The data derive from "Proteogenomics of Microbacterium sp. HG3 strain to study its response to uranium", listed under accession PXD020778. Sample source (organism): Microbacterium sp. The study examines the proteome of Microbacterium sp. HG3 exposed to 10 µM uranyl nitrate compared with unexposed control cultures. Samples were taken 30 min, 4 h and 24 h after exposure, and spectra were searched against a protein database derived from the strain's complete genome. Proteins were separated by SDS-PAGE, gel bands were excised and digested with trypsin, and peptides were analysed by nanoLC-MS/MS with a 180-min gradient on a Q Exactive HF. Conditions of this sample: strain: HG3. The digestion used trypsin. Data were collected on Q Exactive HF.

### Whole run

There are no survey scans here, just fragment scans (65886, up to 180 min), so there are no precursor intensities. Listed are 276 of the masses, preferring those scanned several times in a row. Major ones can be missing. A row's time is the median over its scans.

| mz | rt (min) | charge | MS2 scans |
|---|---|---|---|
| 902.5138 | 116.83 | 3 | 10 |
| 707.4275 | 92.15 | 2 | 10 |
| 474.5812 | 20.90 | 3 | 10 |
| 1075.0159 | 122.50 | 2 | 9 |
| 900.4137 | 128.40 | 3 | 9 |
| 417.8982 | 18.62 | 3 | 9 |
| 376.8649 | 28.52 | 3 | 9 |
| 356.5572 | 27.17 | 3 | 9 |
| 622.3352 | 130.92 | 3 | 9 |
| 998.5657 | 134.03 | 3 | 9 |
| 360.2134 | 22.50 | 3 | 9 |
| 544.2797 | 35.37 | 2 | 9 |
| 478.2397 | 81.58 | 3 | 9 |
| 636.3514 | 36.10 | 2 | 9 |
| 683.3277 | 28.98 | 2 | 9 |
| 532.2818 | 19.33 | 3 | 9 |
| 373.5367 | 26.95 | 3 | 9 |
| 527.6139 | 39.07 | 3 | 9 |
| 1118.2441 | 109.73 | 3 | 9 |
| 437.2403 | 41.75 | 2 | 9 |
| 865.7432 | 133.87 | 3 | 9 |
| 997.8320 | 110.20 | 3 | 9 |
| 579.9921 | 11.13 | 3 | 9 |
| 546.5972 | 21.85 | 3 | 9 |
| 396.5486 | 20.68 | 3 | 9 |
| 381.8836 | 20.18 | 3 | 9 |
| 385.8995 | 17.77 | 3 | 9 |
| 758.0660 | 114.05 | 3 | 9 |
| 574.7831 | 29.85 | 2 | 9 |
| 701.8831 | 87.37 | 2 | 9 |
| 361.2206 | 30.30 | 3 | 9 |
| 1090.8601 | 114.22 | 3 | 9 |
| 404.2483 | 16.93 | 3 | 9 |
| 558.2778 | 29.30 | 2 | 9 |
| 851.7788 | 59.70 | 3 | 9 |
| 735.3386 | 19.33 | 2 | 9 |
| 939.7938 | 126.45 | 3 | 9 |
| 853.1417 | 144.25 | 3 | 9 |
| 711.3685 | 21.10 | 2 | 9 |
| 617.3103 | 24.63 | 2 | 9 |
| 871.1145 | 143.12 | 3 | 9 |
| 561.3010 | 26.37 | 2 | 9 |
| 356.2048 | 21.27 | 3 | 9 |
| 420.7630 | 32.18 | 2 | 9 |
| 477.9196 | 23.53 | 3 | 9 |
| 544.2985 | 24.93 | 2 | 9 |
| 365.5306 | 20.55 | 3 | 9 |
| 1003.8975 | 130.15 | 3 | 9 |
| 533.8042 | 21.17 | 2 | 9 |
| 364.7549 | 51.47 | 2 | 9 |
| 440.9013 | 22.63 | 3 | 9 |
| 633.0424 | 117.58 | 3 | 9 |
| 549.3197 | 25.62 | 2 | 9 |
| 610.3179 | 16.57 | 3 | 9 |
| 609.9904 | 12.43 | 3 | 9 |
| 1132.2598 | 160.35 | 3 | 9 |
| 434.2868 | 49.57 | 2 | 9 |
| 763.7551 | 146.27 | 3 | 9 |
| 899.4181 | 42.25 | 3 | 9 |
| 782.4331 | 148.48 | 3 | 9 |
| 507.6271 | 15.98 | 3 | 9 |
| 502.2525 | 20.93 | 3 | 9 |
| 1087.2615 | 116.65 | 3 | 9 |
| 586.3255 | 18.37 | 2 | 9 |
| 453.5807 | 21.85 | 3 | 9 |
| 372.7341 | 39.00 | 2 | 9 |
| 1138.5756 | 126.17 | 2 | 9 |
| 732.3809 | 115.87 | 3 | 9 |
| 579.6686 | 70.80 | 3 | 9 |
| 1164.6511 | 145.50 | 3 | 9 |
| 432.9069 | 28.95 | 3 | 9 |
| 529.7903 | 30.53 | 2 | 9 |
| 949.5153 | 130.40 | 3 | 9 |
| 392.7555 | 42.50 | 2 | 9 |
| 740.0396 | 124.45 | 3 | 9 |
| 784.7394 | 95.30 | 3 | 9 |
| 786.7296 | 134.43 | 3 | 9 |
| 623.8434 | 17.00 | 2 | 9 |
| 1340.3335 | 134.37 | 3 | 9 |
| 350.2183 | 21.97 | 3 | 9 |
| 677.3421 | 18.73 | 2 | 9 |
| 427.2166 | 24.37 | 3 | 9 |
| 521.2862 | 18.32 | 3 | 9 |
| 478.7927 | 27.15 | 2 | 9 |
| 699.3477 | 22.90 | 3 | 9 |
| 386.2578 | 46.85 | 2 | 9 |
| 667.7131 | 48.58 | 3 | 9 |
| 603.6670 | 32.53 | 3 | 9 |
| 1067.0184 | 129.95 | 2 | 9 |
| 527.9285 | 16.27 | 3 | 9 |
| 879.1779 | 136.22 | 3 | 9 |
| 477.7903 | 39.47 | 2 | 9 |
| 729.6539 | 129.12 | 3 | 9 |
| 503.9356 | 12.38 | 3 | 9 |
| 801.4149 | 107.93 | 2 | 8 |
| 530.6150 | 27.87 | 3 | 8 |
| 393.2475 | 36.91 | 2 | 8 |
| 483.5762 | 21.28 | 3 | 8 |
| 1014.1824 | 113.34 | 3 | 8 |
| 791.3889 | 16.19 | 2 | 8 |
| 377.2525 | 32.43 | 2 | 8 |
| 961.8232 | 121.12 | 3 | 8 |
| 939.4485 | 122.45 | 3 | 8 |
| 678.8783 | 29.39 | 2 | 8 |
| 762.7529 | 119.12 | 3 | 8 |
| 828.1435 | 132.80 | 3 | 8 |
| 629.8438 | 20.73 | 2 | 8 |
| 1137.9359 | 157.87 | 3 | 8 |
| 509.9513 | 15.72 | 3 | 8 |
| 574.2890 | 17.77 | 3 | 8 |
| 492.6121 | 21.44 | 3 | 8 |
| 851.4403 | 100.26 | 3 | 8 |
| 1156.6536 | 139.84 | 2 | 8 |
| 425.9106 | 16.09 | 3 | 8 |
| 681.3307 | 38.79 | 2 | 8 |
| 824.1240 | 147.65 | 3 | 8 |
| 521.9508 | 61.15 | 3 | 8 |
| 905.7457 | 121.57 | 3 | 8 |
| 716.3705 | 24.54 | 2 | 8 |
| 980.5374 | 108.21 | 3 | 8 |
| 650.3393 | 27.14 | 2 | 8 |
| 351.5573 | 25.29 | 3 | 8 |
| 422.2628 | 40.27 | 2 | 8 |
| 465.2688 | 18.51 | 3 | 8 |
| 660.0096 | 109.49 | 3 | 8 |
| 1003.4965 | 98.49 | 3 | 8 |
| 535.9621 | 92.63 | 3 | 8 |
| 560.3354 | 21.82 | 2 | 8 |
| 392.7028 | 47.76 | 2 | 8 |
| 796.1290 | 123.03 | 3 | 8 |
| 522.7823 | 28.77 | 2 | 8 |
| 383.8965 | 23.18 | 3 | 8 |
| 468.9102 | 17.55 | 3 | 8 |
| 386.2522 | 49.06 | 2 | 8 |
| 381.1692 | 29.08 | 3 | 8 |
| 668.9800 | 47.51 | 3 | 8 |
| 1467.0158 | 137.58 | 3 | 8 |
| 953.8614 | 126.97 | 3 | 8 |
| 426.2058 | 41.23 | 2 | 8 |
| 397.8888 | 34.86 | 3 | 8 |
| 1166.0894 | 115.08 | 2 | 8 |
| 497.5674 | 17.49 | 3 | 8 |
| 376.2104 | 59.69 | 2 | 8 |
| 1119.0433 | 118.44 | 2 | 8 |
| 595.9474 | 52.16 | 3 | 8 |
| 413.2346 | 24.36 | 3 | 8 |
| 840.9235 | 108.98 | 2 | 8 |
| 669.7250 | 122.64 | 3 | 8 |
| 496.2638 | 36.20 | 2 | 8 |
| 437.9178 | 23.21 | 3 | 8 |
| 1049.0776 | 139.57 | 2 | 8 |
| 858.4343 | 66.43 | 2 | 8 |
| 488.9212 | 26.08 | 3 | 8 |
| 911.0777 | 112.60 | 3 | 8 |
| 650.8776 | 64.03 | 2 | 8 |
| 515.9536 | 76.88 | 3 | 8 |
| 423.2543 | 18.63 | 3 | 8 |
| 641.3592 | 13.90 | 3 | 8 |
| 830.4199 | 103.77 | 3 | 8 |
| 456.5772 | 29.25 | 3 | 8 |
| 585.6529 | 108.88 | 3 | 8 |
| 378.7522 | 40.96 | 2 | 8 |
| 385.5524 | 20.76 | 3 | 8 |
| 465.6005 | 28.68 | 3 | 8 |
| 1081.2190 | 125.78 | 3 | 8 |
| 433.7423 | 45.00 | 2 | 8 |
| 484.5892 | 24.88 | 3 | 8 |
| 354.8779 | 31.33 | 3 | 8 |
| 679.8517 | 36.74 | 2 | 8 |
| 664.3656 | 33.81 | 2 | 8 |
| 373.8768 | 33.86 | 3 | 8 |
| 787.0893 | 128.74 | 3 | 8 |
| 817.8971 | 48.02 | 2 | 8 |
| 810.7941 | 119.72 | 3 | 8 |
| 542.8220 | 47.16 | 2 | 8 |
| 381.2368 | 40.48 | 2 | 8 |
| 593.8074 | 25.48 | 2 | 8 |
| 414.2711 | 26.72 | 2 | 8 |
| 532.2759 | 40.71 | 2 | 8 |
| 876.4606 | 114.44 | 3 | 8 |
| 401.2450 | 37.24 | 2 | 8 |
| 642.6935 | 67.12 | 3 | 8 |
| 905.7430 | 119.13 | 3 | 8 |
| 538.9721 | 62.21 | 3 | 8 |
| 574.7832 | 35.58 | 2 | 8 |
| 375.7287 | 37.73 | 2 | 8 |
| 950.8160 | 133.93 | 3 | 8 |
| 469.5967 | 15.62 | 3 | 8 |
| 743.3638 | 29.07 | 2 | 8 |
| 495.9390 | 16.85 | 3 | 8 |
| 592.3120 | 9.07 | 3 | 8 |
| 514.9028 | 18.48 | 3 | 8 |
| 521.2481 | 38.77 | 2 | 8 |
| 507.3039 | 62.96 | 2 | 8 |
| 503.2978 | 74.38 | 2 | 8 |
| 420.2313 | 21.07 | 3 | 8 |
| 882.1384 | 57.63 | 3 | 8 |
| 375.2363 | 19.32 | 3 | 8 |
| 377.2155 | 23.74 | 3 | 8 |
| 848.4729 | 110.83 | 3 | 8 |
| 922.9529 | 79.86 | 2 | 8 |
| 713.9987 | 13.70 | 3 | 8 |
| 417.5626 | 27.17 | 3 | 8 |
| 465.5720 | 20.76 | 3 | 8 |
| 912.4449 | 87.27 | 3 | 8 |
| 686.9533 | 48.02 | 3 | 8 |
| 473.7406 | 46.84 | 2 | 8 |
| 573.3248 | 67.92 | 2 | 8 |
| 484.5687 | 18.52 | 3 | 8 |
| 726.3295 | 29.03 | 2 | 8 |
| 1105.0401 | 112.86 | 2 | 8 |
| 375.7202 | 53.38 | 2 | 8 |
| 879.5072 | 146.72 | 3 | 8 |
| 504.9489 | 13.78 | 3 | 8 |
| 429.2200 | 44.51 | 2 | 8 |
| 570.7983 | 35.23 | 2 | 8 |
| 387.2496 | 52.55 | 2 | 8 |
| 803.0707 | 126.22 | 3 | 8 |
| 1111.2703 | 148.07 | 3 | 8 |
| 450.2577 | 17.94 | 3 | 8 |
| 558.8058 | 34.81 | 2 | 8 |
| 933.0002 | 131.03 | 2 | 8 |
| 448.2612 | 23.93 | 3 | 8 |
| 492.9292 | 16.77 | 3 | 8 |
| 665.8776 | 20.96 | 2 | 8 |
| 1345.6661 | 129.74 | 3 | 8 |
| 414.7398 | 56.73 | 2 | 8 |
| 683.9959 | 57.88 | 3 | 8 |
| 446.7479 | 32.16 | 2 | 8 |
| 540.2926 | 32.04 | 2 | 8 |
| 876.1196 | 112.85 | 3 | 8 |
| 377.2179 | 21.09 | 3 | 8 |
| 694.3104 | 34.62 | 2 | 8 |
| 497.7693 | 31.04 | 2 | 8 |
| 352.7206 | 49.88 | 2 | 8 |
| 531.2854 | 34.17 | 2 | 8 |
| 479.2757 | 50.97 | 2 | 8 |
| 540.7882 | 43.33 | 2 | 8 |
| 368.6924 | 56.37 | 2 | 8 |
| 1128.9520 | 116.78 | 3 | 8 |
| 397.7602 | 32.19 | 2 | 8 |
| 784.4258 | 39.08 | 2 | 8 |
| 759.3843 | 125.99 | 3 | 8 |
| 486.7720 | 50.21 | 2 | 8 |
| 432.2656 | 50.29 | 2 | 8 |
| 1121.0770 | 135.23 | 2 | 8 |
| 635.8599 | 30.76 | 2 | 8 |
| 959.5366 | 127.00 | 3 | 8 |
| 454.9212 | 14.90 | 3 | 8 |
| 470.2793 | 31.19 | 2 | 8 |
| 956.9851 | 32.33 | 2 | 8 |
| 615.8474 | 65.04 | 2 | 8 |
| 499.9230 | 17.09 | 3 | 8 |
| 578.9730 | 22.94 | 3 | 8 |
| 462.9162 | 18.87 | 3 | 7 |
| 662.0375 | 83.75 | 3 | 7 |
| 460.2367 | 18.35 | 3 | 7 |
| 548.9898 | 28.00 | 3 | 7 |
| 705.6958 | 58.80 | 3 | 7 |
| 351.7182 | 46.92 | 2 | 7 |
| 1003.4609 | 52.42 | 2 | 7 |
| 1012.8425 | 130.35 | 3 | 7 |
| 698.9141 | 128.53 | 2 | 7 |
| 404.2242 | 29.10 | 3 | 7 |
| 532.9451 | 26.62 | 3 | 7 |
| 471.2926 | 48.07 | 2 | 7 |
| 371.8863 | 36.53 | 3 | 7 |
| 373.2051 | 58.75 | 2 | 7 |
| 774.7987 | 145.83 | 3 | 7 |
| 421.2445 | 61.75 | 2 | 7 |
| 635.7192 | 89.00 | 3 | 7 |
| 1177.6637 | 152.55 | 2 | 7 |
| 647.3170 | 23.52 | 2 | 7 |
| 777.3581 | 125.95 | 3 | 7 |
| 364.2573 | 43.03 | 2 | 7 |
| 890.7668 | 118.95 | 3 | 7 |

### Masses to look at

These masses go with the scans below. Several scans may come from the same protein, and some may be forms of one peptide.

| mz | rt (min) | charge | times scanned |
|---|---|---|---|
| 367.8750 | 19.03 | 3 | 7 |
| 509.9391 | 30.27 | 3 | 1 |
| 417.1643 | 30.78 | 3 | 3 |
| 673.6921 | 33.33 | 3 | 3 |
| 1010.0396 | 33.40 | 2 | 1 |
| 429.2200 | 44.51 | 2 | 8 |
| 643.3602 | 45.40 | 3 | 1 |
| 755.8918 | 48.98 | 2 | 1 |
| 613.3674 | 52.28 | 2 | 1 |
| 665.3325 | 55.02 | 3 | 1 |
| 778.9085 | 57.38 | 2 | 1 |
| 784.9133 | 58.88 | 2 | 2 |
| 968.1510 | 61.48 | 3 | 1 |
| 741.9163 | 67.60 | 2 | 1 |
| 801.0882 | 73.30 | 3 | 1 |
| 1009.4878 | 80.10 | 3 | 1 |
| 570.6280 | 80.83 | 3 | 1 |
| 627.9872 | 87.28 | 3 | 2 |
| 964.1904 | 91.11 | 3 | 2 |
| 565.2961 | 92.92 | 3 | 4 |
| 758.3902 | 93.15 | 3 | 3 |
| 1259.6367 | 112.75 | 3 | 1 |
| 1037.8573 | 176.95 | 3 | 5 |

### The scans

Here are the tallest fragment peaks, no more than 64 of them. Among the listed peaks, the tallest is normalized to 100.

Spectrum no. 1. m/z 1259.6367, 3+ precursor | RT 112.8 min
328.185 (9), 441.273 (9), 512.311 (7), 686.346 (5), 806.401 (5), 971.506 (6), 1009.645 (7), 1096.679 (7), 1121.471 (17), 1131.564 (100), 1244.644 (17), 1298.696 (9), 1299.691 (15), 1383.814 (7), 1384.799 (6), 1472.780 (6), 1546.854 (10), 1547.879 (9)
Best hit: DVILATKPSAGSSAPPADEFYWDLLPLDSTQSIDR at M+1
Estimated confidence: 60%
Assigned peaks:
328.185	b(3)
441.273	b(4)
512.311	b(5)
806.401	y(7)
1131.564	y(10)
1244.644	y(11)
1298.696	b(14)
1299.691	b(14) isotope
1472.780	y(13)

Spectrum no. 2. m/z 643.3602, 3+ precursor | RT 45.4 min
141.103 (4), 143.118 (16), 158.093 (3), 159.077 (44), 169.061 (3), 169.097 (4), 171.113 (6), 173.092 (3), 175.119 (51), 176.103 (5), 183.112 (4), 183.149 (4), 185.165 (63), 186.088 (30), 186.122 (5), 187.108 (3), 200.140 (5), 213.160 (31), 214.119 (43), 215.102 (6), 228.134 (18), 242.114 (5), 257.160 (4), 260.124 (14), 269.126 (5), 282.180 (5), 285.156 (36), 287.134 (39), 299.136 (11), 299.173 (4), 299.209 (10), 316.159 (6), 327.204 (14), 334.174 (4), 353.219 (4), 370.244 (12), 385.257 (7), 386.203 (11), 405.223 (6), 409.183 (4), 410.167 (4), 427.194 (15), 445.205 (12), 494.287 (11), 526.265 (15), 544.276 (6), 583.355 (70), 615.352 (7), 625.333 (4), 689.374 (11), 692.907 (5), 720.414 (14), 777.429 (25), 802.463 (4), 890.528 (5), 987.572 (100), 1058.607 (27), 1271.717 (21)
Best hit: SATGQVIGGVAPIGHPTPLR
Estimated confidence: 99%
Assigned peaks:
141.103	internal-AP-CO
143.118	internal-IG-CO
158.093	y(1)-NH3
159.077	b(2)
169.097	internal-AP
171.113	internal-IG
173.092	internal-AT
175.119	y(1)
185.165	internal-VI-CO
186.088	internal-GQ
200.140	internal-QV-CO
213.160	internal-VI
214.119	internal-GGV
228.134	internal-QV
242.114	b(3)-H2O
260.124	b(3)
269.126	internal-TGQ-H2O
282.180	internal-API
285.156	internal-GQV
287.134	internal-TGQ
299.136	b(4)-H2O
327.204	internal-VIGG
385.257	y(3)
386.203	internal-TGQV
405.223	internal-PIGH
427.194	b(5)-H2O
445.205	b(5)
494.287	y(9)^2+
526.265	b(6)-H2O
544.276	b(6)
583.355	y(5)
692.907	y(14)^2+
720.414	y(6)
777.429	y(7)
890.528	y(8)
987.572	y(9)
1058.607	y(10)
1271.717	y(13)

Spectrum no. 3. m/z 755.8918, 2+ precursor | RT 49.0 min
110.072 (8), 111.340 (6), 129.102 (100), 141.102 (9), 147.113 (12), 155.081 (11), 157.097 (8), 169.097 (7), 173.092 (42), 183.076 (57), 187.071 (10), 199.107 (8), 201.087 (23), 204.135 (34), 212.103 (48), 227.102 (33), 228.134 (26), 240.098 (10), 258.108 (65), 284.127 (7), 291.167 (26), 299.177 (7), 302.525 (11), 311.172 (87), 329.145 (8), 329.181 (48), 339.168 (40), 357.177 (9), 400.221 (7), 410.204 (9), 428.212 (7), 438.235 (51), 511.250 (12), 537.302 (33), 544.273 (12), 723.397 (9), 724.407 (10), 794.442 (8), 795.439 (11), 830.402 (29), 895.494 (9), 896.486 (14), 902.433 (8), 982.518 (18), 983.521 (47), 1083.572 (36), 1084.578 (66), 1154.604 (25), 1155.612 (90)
Best hit: EAGVATSTASVVFSGK
Estimated confidence: 99%
Assigned peaks:
129.102	y(1)-H2O
147.113	y(1)
157.097	internal-GV
173.092	a(2)
183.076	b(2)-H2O
201.087	b(2)
204.135	y(2)
228.134	internal-AGV
240.098	b(3)-H2O
258.108	b(3)
291.167	y(3)
329.181	a(4)
339.168	b(4)-H2O
357.177	b(4)
400.221	a(5)
410.204	b(5)-H2O
428.212	b(5)
438.235	y(4)
511.250	b(6)-H2O
537.302	y(5)
723.397	y(7)
794.442	y(8)
895.494	y(9)
982.518	y(10)
1083.572	y(11)
1154.604	y(12)

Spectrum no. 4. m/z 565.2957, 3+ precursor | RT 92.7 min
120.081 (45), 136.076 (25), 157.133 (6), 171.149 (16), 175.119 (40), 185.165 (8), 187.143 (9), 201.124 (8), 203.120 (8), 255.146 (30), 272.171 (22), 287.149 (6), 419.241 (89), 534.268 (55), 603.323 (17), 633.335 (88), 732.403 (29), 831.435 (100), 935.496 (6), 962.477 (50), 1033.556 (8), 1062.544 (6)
Best hit: FRIGELDMVVDFPR
Estimated confidence: 99%
Assigned peaks:
120.081	Imm-F
175.119	y(1)
255.146	y(2)-NH3
272.171	y(2)
287.149	b(2)-NH3
419.241	y(3)
534.268	y(4)
603.323	b(5)
633.335	y(5)
732.403	y(6)
831.435	b(7)
962.477	b(8)

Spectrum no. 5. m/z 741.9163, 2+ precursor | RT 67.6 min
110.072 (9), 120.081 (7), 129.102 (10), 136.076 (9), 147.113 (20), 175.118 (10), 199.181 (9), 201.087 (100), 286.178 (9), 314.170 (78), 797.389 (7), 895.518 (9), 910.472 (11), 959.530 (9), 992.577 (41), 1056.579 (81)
Best hit: AEIIPPAEM[+15.9949]LAAIK
Estimated confidence: 65%
Other possibilities: AEIIPPAEM[+15.9949]LAALK (confidence 20%)
Assigned peaks, assuming the first:
129.102	y(1)-H2O
147.113	y(1)
201.087	b(2)
286.178	a(3)
314.170	b(3)
959.530	y(9)
992.577	y(10)-CH4SO
1056.579	y(10)

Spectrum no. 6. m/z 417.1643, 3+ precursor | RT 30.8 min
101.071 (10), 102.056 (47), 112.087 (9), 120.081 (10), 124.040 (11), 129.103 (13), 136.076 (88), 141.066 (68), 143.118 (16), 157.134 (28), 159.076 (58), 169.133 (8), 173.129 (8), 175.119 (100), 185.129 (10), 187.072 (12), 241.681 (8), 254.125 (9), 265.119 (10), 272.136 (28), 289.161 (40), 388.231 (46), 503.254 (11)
Best hit: unknown

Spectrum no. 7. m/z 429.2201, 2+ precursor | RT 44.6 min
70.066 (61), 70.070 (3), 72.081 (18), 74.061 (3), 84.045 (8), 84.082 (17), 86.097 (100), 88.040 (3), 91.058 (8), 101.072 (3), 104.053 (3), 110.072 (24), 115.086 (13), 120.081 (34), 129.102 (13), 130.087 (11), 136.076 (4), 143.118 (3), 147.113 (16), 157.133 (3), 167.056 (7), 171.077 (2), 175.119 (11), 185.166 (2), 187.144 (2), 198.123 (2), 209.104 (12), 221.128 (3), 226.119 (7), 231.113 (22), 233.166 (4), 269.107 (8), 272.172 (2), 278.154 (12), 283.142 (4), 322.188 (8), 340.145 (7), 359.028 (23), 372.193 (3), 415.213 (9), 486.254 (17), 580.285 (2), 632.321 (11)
Best hit: [-17.0265]-QFLAHMK
Estimated confidence: 98%
Assigned peaks:
84.045	a(1)
84.082	Imm-K-NH3
86.097	Imm-L/I
101.072	Imm-Q
104.053	Imm-M
110.072	Imm-H
120.081	Imm-F
129.102	y(1)-H2O
130.087	y(1)-NH3
147.113	y(1)
209.104	internal-AH
231.113	a(2)
269.107	internal-HM
278.154	y(2)
322.188	internal-LAH
340.145	internal-AHM
372.193	b(3)
415.213	y(3)
486.254	y(4)
580.285	b(5)

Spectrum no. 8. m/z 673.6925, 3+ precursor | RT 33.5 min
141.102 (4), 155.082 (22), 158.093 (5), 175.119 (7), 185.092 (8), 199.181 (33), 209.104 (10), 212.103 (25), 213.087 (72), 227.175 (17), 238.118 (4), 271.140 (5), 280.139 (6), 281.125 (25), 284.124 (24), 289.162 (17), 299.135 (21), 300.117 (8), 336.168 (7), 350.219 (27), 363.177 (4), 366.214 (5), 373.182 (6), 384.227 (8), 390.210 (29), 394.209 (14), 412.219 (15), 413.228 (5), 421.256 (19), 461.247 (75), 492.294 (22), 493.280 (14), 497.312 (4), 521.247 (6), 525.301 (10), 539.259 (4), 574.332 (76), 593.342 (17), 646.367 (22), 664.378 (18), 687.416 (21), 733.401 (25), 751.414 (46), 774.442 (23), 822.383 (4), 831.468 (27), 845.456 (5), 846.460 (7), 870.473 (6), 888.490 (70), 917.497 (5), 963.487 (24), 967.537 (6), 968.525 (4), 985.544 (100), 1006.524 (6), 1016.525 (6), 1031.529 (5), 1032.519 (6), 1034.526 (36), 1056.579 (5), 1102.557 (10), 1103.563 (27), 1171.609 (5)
Best hit: LVHAATASPDAPGGSLIATGGR
Estimated confidence: 50%
Other possibilities: IVHAATASPDAPGGSLIATGGR (confidence 50%)
Assigned peaks, assuming the first:
155.082	internal-PG
158.093	y(1)-NH3
175.119	y(1)
185.092	internal-SP
199.181	internal-LI-CO
209.104	internal-HA
212.103	internal-PGG
213.087	internal-PD
227.175	internal-LI
280.139	internal-HAA
284.124	internal-PDA
289.162	y(3)
299.135	internal-PGGS
300.117	internal-SPD
350.219	b(3)
373.182	y(4)-NH3
390.210	y(4)
412.219	internal-PGGSL
421.256	b(4)
461.247	y(5)
492.294	b(5)
493.280	y(11)^2+
525.301	internal-PGGSLI
574.332	y(6)
593.342	b(6)
646.367	b(7)-H2O
664.378	b(7)
687.416	y(7)
733.401	b(8)-H2O
751.414	b(8)
774.442	y(8)
831.468	y(9)
870.473	y(10)-H2O
888.490	y(10)
963.487	b(10)
967.537	y(11)-H2O
968.525	y(11)-NH3
985.544	y(11)
1016.525	b(11)-H2O
1034.526	b(11)
1056.579	y(12)
1171.609	y(13)

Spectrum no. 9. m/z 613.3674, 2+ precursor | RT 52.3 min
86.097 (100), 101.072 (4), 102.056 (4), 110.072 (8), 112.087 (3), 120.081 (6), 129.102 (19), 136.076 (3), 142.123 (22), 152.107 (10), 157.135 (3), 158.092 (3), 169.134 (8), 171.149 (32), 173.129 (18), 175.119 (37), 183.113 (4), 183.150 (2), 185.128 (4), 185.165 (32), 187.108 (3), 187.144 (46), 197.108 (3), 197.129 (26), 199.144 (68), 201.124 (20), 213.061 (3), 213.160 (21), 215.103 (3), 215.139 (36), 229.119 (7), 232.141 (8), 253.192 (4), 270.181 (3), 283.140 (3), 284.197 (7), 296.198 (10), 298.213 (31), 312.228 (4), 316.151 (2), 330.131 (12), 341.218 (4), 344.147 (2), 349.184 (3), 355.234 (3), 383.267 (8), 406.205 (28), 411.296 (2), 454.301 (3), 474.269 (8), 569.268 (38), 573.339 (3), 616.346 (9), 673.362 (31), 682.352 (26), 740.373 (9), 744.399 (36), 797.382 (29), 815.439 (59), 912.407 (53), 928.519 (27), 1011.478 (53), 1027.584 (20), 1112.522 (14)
Best hit: VVVIAAGGGLVDR
Estimated confidence: 99%
Assigned peaks:
86.097	Imm-L/I
112.087	Imm-R-NH3
157.135	internal-IA-CO
158.092	y(1)-NH3
171.149	a(2)
175.119	y(1)
185.128	internal-IA
185.165	internal-VI-CO
187.108	internal-VD-CO
199.144	b(2)
213.160	internal-VI
215.103	internal-VD
270.181	internal-GLV
284.197	internal-VIA
298.213	b(3)
312.228	internal-VVI
355.234	internal-VIAA
383.267	internal-VVIA
411.296	b(4)
616.346	y(6)
673.362	y(7)
744.399	y(8)
815.439	y(9)
928.519	y(10)
1027.584	y(11)
Likely also present: LTVDDLYGSSR (2+), giving b(2) 215.139, y(3) 349.184, y(4) 406.205, y(5) 569.268, y(6) 682.352, y(7) 797.382, y(8) 912.407, y(9) 1011.478, y(10) 1112.522

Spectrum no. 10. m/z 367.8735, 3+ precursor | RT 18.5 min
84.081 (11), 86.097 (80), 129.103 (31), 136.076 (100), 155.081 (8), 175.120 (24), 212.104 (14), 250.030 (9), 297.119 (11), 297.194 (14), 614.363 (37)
Best hit: KKPAPEEFR
Estimated confidence: 60%
Assigned peaks:
84.081	Imm-K-NH3
129.103	b(2)^2+
175.120	y(1)

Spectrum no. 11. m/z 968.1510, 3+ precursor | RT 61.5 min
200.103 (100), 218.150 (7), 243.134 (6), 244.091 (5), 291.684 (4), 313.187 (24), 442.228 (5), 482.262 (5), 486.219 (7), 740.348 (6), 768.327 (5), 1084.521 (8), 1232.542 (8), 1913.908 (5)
Best hit: AQLEGDALKPLISSM[+15.9949]TFDTKEETYAK
Estimated confidence: 90%
Assigned peaks:
200.103	b(2)
218.150	y(2)
243.134	internal-LE
244.091	internal-GDA
313.187	b(3)
442.228	b(4)
482.262	y(4)
740.348	y(6)
1084.521	y(9)

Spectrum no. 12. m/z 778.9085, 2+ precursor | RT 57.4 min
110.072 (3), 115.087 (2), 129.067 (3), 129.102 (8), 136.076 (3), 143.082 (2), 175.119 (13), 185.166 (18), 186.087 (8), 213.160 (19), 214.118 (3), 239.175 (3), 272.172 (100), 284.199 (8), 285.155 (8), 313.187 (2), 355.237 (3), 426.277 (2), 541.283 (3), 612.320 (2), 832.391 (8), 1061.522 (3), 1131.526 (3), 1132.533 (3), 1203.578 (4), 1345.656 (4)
Best hit: VLAAAADLGYAGPDPR
Estimated confidence: 99%
Assigned peaks:
115.087	internal-AA-CO
129.067	internal-AG
136.076	Imm-Y
143.082	internal-AA
175.119	y(1)
185.166	a(2)
213.160	b(2)
214.118	internal-AAA
272.172	y(2)
284.199	b(3)
285.155	internal-AAAA
355.237	b(4)
426.277	b(5)
541.283	y(5)
612.320	y(6)
832.391	y(8)
1131.526	y(11)
1132.533	y(11) isotope

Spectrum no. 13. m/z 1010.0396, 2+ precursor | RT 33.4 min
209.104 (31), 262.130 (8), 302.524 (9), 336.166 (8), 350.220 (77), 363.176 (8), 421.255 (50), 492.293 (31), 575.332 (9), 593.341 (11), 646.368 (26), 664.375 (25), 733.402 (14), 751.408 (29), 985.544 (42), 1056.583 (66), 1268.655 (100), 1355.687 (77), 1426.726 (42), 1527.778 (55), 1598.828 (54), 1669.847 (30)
Best hit: LVHAATASPDAPGGSLIATGGR
Estimated confidence: 45%
Other possibilities: IVHAATASPDAPGGSLIATGGR (confidence 45%)
Assigned peaks, assuming the first:
209.104	internal-HA
350.220	b(3)
421.255	b(4)
492.293	b(5)
575.332	b(6)-H2O
593.341	b(6)
646.368	b(7)-H2O
664.375	b(7)
733.402	b(8)-H2O
751.408	b(8)
985.544	y(11)
1056.583	y(12)
1268.655	y(14)
1355.687	y(15)
1426.726	y(16)
1527.778	y(17)
1598.828	y(18)
1669.847	y(19)

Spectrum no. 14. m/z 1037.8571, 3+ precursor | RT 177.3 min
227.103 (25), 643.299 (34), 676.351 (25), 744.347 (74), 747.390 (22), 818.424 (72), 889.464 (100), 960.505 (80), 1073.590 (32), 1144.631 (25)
Best hit: SESPEITPEAVESAVADALAAIAAAADTAELK
Estimated confidence: 90%
Assigned peaks:
227.103	internal-PE
643.299	b(6)
676.351	y(6)
744.347	b(7)
747.390	y(7)
818.424	y(8)
889.464	y(9)
960.505	y(10)
1073.590	y(11)
1144.631	y(12)

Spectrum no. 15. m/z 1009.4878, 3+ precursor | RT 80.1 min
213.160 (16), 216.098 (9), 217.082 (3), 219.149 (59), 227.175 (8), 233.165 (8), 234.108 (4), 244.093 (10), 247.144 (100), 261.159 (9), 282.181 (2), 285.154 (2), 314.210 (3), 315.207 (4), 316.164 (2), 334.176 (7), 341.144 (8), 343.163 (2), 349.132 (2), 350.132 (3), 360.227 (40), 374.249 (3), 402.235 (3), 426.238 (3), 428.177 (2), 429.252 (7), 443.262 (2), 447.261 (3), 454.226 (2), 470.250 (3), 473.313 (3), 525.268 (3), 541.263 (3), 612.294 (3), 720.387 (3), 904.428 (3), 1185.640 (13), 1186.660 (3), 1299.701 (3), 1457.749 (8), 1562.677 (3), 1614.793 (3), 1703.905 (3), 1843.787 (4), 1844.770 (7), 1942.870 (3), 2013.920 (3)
Best hit: VFLLSPENIAVSGHGGIAHADAESASFDQS
Estimated confidence: 90%
Assigned peaks:
216.098	y(2)-H2O
217.082	y(2)-NH3
219.149	a(2)
227.175	internal-LL
233.165	internal-FL-CO
234.108	y(2)
244.093	internal-EN
247.144	b(2)
261.159	internal-FL
314.210	internal-LLS
341.144	internal-PEN
349.132	y(3)
350.132	internal-SFD
360.227	b(3)
428.177	internal-SPEN
454.226	internal-PENI
473.313	b(4)
525.268	internal-PENIA
1562.677	y(16)
1843.787	y(19)
1942.870	y(20)
2013.920	y(21)

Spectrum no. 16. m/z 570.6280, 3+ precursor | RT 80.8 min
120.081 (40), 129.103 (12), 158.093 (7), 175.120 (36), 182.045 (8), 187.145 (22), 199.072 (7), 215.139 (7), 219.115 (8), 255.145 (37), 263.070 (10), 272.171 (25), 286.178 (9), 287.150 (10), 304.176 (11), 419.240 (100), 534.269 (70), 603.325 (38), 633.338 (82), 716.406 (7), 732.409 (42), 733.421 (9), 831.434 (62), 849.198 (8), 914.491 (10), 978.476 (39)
Against scan 4, this peptide measures about 16.00 Da heavier. The peaks in common include scan 4's b(5), b(7), y(1), y(2), y(3), y(4), y(5) and y(6). Moved by the same mass: that scan's b(8) to 978.476.
Best hit: FRIGELDM[+15.9949]VVDFPR
Estimated confidence: 99%
Assigned peaks:
120.081	Imm-F
158.093	y(1)-NH3
175.120	y(1)
255.145	y(2)-NH3
263.070	internal-DM[+15.9949]
272.171	y(2)
287.150	b(2)-NH3
304.176	b(2)
419.240	y(3)
534.269	y(4)
603.325	b(5)
633.338	y(5)
716.406	b(6)
732.409	y(6)
831.434	b(7)
978.476	b(8)

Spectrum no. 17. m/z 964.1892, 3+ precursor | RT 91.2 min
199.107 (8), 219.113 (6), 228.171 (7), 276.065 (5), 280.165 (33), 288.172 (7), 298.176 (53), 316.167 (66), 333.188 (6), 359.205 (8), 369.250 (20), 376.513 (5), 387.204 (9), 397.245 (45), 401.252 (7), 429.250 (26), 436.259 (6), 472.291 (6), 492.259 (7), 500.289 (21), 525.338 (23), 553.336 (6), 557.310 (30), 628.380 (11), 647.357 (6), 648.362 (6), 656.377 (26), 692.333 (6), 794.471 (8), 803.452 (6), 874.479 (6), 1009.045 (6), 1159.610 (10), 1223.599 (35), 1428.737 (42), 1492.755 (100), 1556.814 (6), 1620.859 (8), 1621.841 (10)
Best hit: FAPAFLAGVPTVVKPATPTGYLAEAM[+15.9949]VR
Estimated confidence: 90%
Assigned peaks:
219.113	b(2)
280.165	internal-VPT-H2O
288.172	a(3)
298.176	internal-VPT
316.167	b(3)
387.204	b(4)
397.245	internal-VPTV
429.250	internal-PAFL
492.259	y(4)
500.289	internal-PAFLA
525.338	internal-PTVVK
557.310	internal-PAFLAG
647.357	b(6)
692.333	y(6)
874.479	b(9)
1009.045	y(19)^2+
1159.610	y(11)-CH4SO
1223.599	y(11)
1492.755	y(14)
1620.859	y(15)

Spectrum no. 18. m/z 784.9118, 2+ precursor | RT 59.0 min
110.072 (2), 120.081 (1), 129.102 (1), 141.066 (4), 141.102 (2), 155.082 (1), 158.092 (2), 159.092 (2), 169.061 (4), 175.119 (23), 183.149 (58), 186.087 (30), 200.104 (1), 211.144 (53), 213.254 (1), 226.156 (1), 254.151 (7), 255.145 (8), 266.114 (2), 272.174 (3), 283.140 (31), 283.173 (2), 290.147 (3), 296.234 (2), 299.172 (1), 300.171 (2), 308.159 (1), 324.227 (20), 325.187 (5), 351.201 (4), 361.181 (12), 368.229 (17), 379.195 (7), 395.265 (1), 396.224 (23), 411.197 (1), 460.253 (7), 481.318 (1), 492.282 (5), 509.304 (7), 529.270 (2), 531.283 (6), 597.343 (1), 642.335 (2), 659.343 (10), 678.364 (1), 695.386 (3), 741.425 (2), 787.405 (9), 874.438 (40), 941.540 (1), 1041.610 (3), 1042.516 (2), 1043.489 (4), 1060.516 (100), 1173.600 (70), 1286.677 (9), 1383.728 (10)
Best hit: ANPIIWSQQAVADR
Estimated confidence: 99%
Assigned peaks:
158.092	a(2)
159.092	Imm-W
169.061	b(2)-NH3
175.119	y(1)
183.149	internal-PI-CO
186.087	b(2)
200.104	internal-QA
211.144	internal-PI
255.145	a(3)
266.114	b(3)-NH3
272.174	internal-IW-CO
283.140	b(3)
290.147	y(2)
299.172	internal-QAV
300.171	internal-IW
324.227	internal-PII
325.187	internal-NPI
361.181	y(3)
368.229	a(4)
379.195	b(4)-NH3
396.224	b(4)
460.253	y(4)
492.282	b(5)-NH3
509.304	b(5)
531.283	y(5)
597.343	internal-PIIWS
659.343	y(6)
678.364	b(6)-NH3
695.386	b(6)
787.405	y(7)
874.438	y(8)
1042.516	y(9)-H2O
1043.489	y(9)-NH3
1060.516	y(9)
1173.600	y(10)
1286.677	y(11)
1383.728	y(12)

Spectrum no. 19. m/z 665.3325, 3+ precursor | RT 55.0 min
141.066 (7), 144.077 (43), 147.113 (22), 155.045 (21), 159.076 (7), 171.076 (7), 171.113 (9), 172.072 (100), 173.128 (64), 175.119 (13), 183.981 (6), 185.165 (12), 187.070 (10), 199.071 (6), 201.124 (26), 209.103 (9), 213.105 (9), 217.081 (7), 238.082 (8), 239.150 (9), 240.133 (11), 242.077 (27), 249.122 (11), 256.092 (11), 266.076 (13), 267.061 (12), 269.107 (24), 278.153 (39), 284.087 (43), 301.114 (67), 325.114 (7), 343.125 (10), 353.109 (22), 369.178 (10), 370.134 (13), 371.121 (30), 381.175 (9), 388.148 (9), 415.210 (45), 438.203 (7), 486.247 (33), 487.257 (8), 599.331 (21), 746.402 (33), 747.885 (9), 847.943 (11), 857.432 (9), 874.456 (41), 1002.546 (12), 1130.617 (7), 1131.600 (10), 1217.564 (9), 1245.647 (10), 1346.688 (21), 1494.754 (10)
Compared with scan 7, this peptide measures about 1136.55 Da heavier. Shared peaks include that scan's y(1), y(2), y(3) and y(4).
Best hit: NGESIFTDQKQFLAHMK
Estimated confidence: 99%
Assigned peaks:
144.077	a(2)
147.113	y(1)
155.045	b(2)-NH3
159.076	internal-GE-CO
172.072	b(2)
173.128	internal-SI-CO
187.070	internal-GE
199.071	internal-ES-H2O
201.124	internal-SI
209.103	internal-AH
217.081	internal-ES
249.122	internal-FT
269.107	internal-HM
278.153	y(2)
284.087	b(3)-NH3
301.114	b(3)
370.134	b(4)-H2O
371.121	b(4)-NH3
388.148	b(4)
415.210	y(3)
486.247	y(4)
599.331	y(5)
746.402	y(6)
857.432	y(7)-NH3
874.456	y(7)
1002.546	y(8)
1130.617	y(9)
1245.647	y(10)
1346.688	y(11)

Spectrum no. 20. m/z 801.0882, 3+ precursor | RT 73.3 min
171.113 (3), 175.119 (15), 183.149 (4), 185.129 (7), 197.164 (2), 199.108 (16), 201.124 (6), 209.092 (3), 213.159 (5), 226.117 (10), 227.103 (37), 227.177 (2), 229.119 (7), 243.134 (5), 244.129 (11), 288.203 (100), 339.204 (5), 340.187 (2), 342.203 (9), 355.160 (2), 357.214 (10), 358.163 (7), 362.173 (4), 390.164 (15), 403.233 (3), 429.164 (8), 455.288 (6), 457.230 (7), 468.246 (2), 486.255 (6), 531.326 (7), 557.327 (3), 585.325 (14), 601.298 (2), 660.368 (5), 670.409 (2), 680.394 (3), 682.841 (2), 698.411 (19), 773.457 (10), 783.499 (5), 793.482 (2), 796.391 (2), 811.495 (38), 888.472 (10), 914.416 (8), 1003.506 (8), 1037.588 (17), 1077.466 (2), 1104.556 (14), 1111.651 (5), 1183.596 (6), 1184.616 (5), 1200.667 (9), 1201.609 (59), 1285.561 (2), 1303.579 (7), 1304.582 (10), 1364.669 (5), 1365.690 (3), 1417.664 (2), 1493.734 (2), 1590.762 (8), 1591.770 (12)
Best hit: KDIEVLLPEYPTDDLEKDIR
Estimated confidence: 99%
Assigned peaks:
171.113	internal-PT-CO
175.119	y(1)
199.108	internal-PT
201.124	internal-DI-CO
213.159	internal-VL
226.117	b(2)-H2O
227.103	b(2)-NH3
227.177	internal-LL
229.119	internal-DI
243.134	internal-IE
244.129	b(2)
288.203	y(2)
339.204	b(3)-H2O
340.187	b(3)-NH3
342.203	internal-IEV
357.214	b(3)
358.163	internal-DIE
362.173	internal-YPT
390.164	internal-PEY
403.233	y(3)
429.164	internal-PTDD
455.288	internal-IEVL
457.230	internal-DIEV
468.246	b(4)-H2O
486.255	b(4)
531.326	y(4)
557.327	a(5)
585.325	b(5)
601.298	y(10)^2+
660.368	y(5)
680.394	b(6)-H2O
682.841	y(11)^2+
698.411	b(6)
773.457	y(6)
783.499	a(7)
793.482	b(7)-H2O
811.495	b(7)
888.472	y(7)
1003.506	y(8)
1037.588	b(9)
1104.556	y(9)
1183.596	y(10)-H2O
1200.667	b(10)
1201.609	y(10)
1364.669	y(11)
1493.734	y(12)
1590.762	y(13)
1591.770	y(13) isotope

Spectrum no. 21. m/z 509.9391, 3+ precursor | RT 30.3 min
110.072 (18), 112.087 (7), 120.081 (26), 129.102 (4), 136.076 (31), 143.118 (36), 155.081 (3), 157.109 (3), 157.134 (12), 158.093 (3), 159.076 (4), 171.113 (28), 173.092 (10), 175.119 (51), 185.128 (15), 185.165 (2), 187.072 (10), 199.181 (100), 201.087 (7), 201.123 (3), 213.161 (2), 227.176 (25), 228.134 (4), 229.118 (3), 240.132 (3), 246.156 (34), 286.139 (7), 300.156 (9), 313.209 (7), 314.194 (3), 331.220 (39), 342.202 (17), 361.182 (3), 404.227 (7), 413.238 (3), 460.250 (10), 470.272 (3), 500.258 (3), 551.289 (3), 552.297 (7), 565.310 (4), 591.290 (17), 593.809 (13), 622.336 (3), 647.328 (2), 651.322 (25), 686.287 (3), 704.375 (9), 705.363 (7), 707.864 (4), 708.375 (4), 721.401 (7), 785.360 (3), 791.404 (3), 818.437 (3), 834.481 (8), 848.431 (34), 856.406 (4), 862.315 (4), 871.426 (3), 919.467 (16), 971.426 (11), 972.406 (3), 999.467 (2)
Best hit: LLDAVGASHFADRR
Estimated confidence: 90%
Assigned peaks:
110.072	Imm-H
112.087	Imm-R-NH3
120.081	Imm-F
157.109	y(1)-H2O
158.093	y(1)-NH3
159.076	internal-AS
175.119	y(1)
187.072	internal-DA
199.181	a(2)
201.123	internal-LD-CO
227.176	b(2)
229.118	internal-LD
286.139	internal-DAV
300.156	internal-LDA
313.209	y(2)-H2O
314.194	y(2)-NH3
331.220	y(2)
342.202	b(3)
413.238	b(4)
500.258	y(4)-NH3
593.809	y(11)^2+
647.328	y(5)-NH3
651.322	y(12)^2+
707.864	y(13)^2+
871.426	y(7)-NH3
Likely also present: VAGSLMVDAR (2+), giving b(2) 171.113, b(3) 228.134, y(2) 246.156, y(3) 361.182, y(4) 460.250, y(5) 591.290, y(6) 704.375, y(7) 791.404, y(8) 848.431, y(9) 919.467

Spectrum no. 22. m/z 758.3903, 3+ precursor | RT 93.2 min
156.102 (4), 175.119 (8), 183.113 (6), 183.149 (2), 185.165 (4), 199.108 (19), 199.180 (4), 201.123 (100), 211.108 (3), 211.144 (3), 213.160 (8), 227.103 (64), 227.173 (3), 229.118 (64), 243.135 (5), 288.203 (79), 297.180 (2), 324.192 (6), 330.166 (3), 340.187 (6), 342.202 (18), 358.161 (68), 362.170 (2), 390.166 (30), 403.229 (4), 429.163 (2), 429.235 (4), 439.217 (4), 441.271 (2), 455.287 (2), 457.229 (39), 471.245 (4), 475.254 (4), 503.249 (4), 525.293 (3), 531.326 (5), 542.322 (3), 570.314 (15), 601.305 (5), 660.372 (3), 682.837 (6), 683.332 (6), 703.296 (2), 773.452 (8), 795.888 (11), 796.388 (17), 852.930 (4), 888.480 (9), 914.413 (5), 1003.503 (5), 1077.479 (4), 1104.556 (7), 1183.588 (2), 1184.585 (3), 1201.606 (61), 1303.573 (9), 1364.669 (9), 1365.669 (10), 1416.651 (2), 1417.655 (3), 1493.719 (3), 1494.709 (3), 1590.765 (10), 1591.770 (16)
Relative to scan 20, the neutral mass is about 128.09 Da lighter. The peaks in common include that scan's y(8), y(9), y(10), y(10)^2+, y(11), y(11)^2+, y(12) and y(13). Shifted by that mass: scan 20's b(3) to 229.118 (b(2) here), b(4) to 358.161 (b(3) here), b(5) to 457.229 (b(4) here), b(6) to 570.314 (b(5) here).
Best hit: DIEVLLPEYPTDDLEKDIR
Estimated confidence: 99%
Assigned peaks:
175.119	y(1)
183.149	internal-LP-CO
185.165	internal-VL-CO
199.108	internal-PT
199.180	internal-LL-CO
201.123	a(2)
211.108	b(2)-H2O
211.144	internal-LP
213.160	internal-VL
227.103	internal-PE
227.173	internal-LL
229.118	b(2)
243.135	internal-IE
288.203	y(2)
324.192	internal-IEV-H2O
330.166	a(3)
340.187	internal-LPE
342.202	internal-IEV
358.161	b(3)
362.170	internal-YPT
390.166	internal-PEY
403.229	y(3)
429.163	internal-PTDD
429.235	a(4)
439.217	b(4)-H2O
455.287	internal-IEVL
457.229	b(4)
503.249	internal-LPEY
531.326	y(4)
542.322	a(5)
570.314	b(5)
601.305	y(10)^2+
660.372	y(5)
682.837	y(11)^2+
683.332	y(11)^2+ isotope
703.296	internal-PEYPTD
773.452	y(6)
795.888	y(13)^2+
796.388	y(13)^2+ isotope
888.480	y(7)
1003.503	y(8)
1104.556	y(9)
1183.588	y(10)-H2O
1184.585	y(10)-NH3
1201.606	y(10)
1364.669	y(11)
1365.669	y(11) isotope
1493.719	y(12)
1494.709	y(12) isotope
1590.765	y(13)
1591.770	y(13) isotope

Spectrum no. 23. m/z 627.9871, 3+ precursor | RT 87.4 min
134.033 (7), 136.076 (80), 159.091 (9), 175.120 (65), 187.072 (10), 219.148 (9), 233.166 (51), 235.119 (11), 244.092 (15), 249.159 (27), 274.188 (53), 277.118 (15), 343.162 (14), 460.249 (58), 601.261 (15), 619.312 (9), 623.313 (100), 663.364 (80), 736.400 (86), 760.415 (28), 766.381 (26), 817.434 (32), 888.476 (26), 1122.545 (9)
Best hit: VDAPHVFPMAGPPMFLR
Estimated confidence: 90%
Assigned peaks:
175.120	y(1)
619.312	b(6)
663.364	y(5)
760.415	y(6)
766.381	b(7)
817.434	y(7)
888.476	y(8)
1122.545	b(11)

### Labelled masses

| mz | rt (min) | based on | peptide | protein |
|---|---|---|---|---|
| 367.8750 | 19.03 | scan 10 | KKPAPEEFR (uncertain) | - |
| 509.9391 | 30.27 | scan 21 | LLDAVGASHFADRR | - |
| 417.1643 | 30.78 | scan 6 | unassigned | - |
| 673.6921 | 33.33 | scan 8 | LVHAATASPDAPGGSLIATGGR (I or L uncertain) | purD |
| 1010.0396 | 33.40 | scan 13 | LVHAATASPDAPGGSLIATGGR (I or L uncertain) | purD |
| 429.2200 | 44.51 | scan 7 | [-17.0265]-QFLAHMK | Iron-sulfur cluster-binding protein, RIESKE family (A0A4Y4B5T9) |
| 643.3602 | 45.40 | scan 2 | SATGQVIGGVAPIGHPTPLR | - |
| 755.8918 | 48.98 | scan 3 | EAGVATSTASVVFSGK | LacI family transcriptional regulator (A0AAD3WZR7) |
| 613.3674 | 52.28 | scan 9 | VVVIAAGGGLVDR | - |
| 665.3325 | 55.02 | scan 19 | NGESIFTDQKQFLAHMK | Iron-sulfur cluster-binding protein, RIESKE family (A0A4Y4B5T9) |
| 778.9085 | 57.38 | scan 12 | VLAAAADLGYAGPDPR | LacI family transcriptional regulator (A0AAD3WZR7) |
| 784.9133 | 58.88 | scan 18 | ANPIIWSQQAVADR | argJ |
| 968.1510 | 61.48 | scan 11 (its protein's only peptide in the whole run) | AQLEGDALKPLISSM[+15.9949]TFDTKEETYAK | ftsX (rests on one peptide) |
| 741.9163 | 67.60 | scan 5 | AEIIPPAEM[+15.9949]LAAIK (I or L uncertain) | a variant or close relative of Iron-sulfur cluster-binding protein, RIESKE family (A0A4Y4B5T9) |
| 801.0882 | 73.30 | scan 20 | KDIEVLLPEYPTDDLEKDIR | Iron-sulfur cluster-binding protein, RIESKE family (A0A4Y4B5T9) |
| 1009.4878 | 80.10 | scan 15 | VFLLSPENIAVSGHGGIAHADAESASFDQS | - |
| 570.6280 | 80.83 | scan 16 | FRIGELDM[+15.9949]VVDFPR | Iron-sulfur cluster-binding protein, RIESKE family (A0A4Y4B5T9) |
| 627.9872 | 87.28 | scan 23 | VDAPHVFPMAGPPMFLR | Iron-sulfur cluster-binding protein, RIESKE family (A0A4Y4B5T9) |
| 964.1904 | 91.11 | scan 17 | FAPAFLAGVPTVVKPATPTGYLAEAM[+15.9949]VR | - |
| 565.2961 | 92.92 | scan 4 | FRIGELDMVVDFPR | Iron-sulfur cluster-binding protein, RIESKE family (A0A4Y4B5T9) |
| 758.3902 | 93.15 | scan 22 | DIEVLLPEYPTDDLEKDIR | Iron-sulfur cluster-binding protein, RIESKE family (A0A4Y4B5T9) |
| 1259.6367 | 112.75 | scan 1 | DVILATKPSAGSSAPPADEFYWDLLPLDSTQSIDR at M+1 (uncertain) | - |
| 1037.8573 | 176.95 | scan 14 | SESPEITPEAVESAVADALAAIAAAADTAELK | - |

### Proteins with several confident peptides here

- Scans 3 and 12: 2 peptides of LacI family transcriptional regulator (F6W70_16560, A0AAD3WZR7, Microbacterium maritypicum). These scans cover residues 18-33 and 44-59 of its 353 residues.
- Scans 4, 5, 7, 16, 19, 20, 22 and 23: 7 peptides of Iron-sulfur cluster-binding protein, RIESKE family (F6W70_08500, A0A4Y4B5T9, Microbacterium maritypicum) or of its close relatives.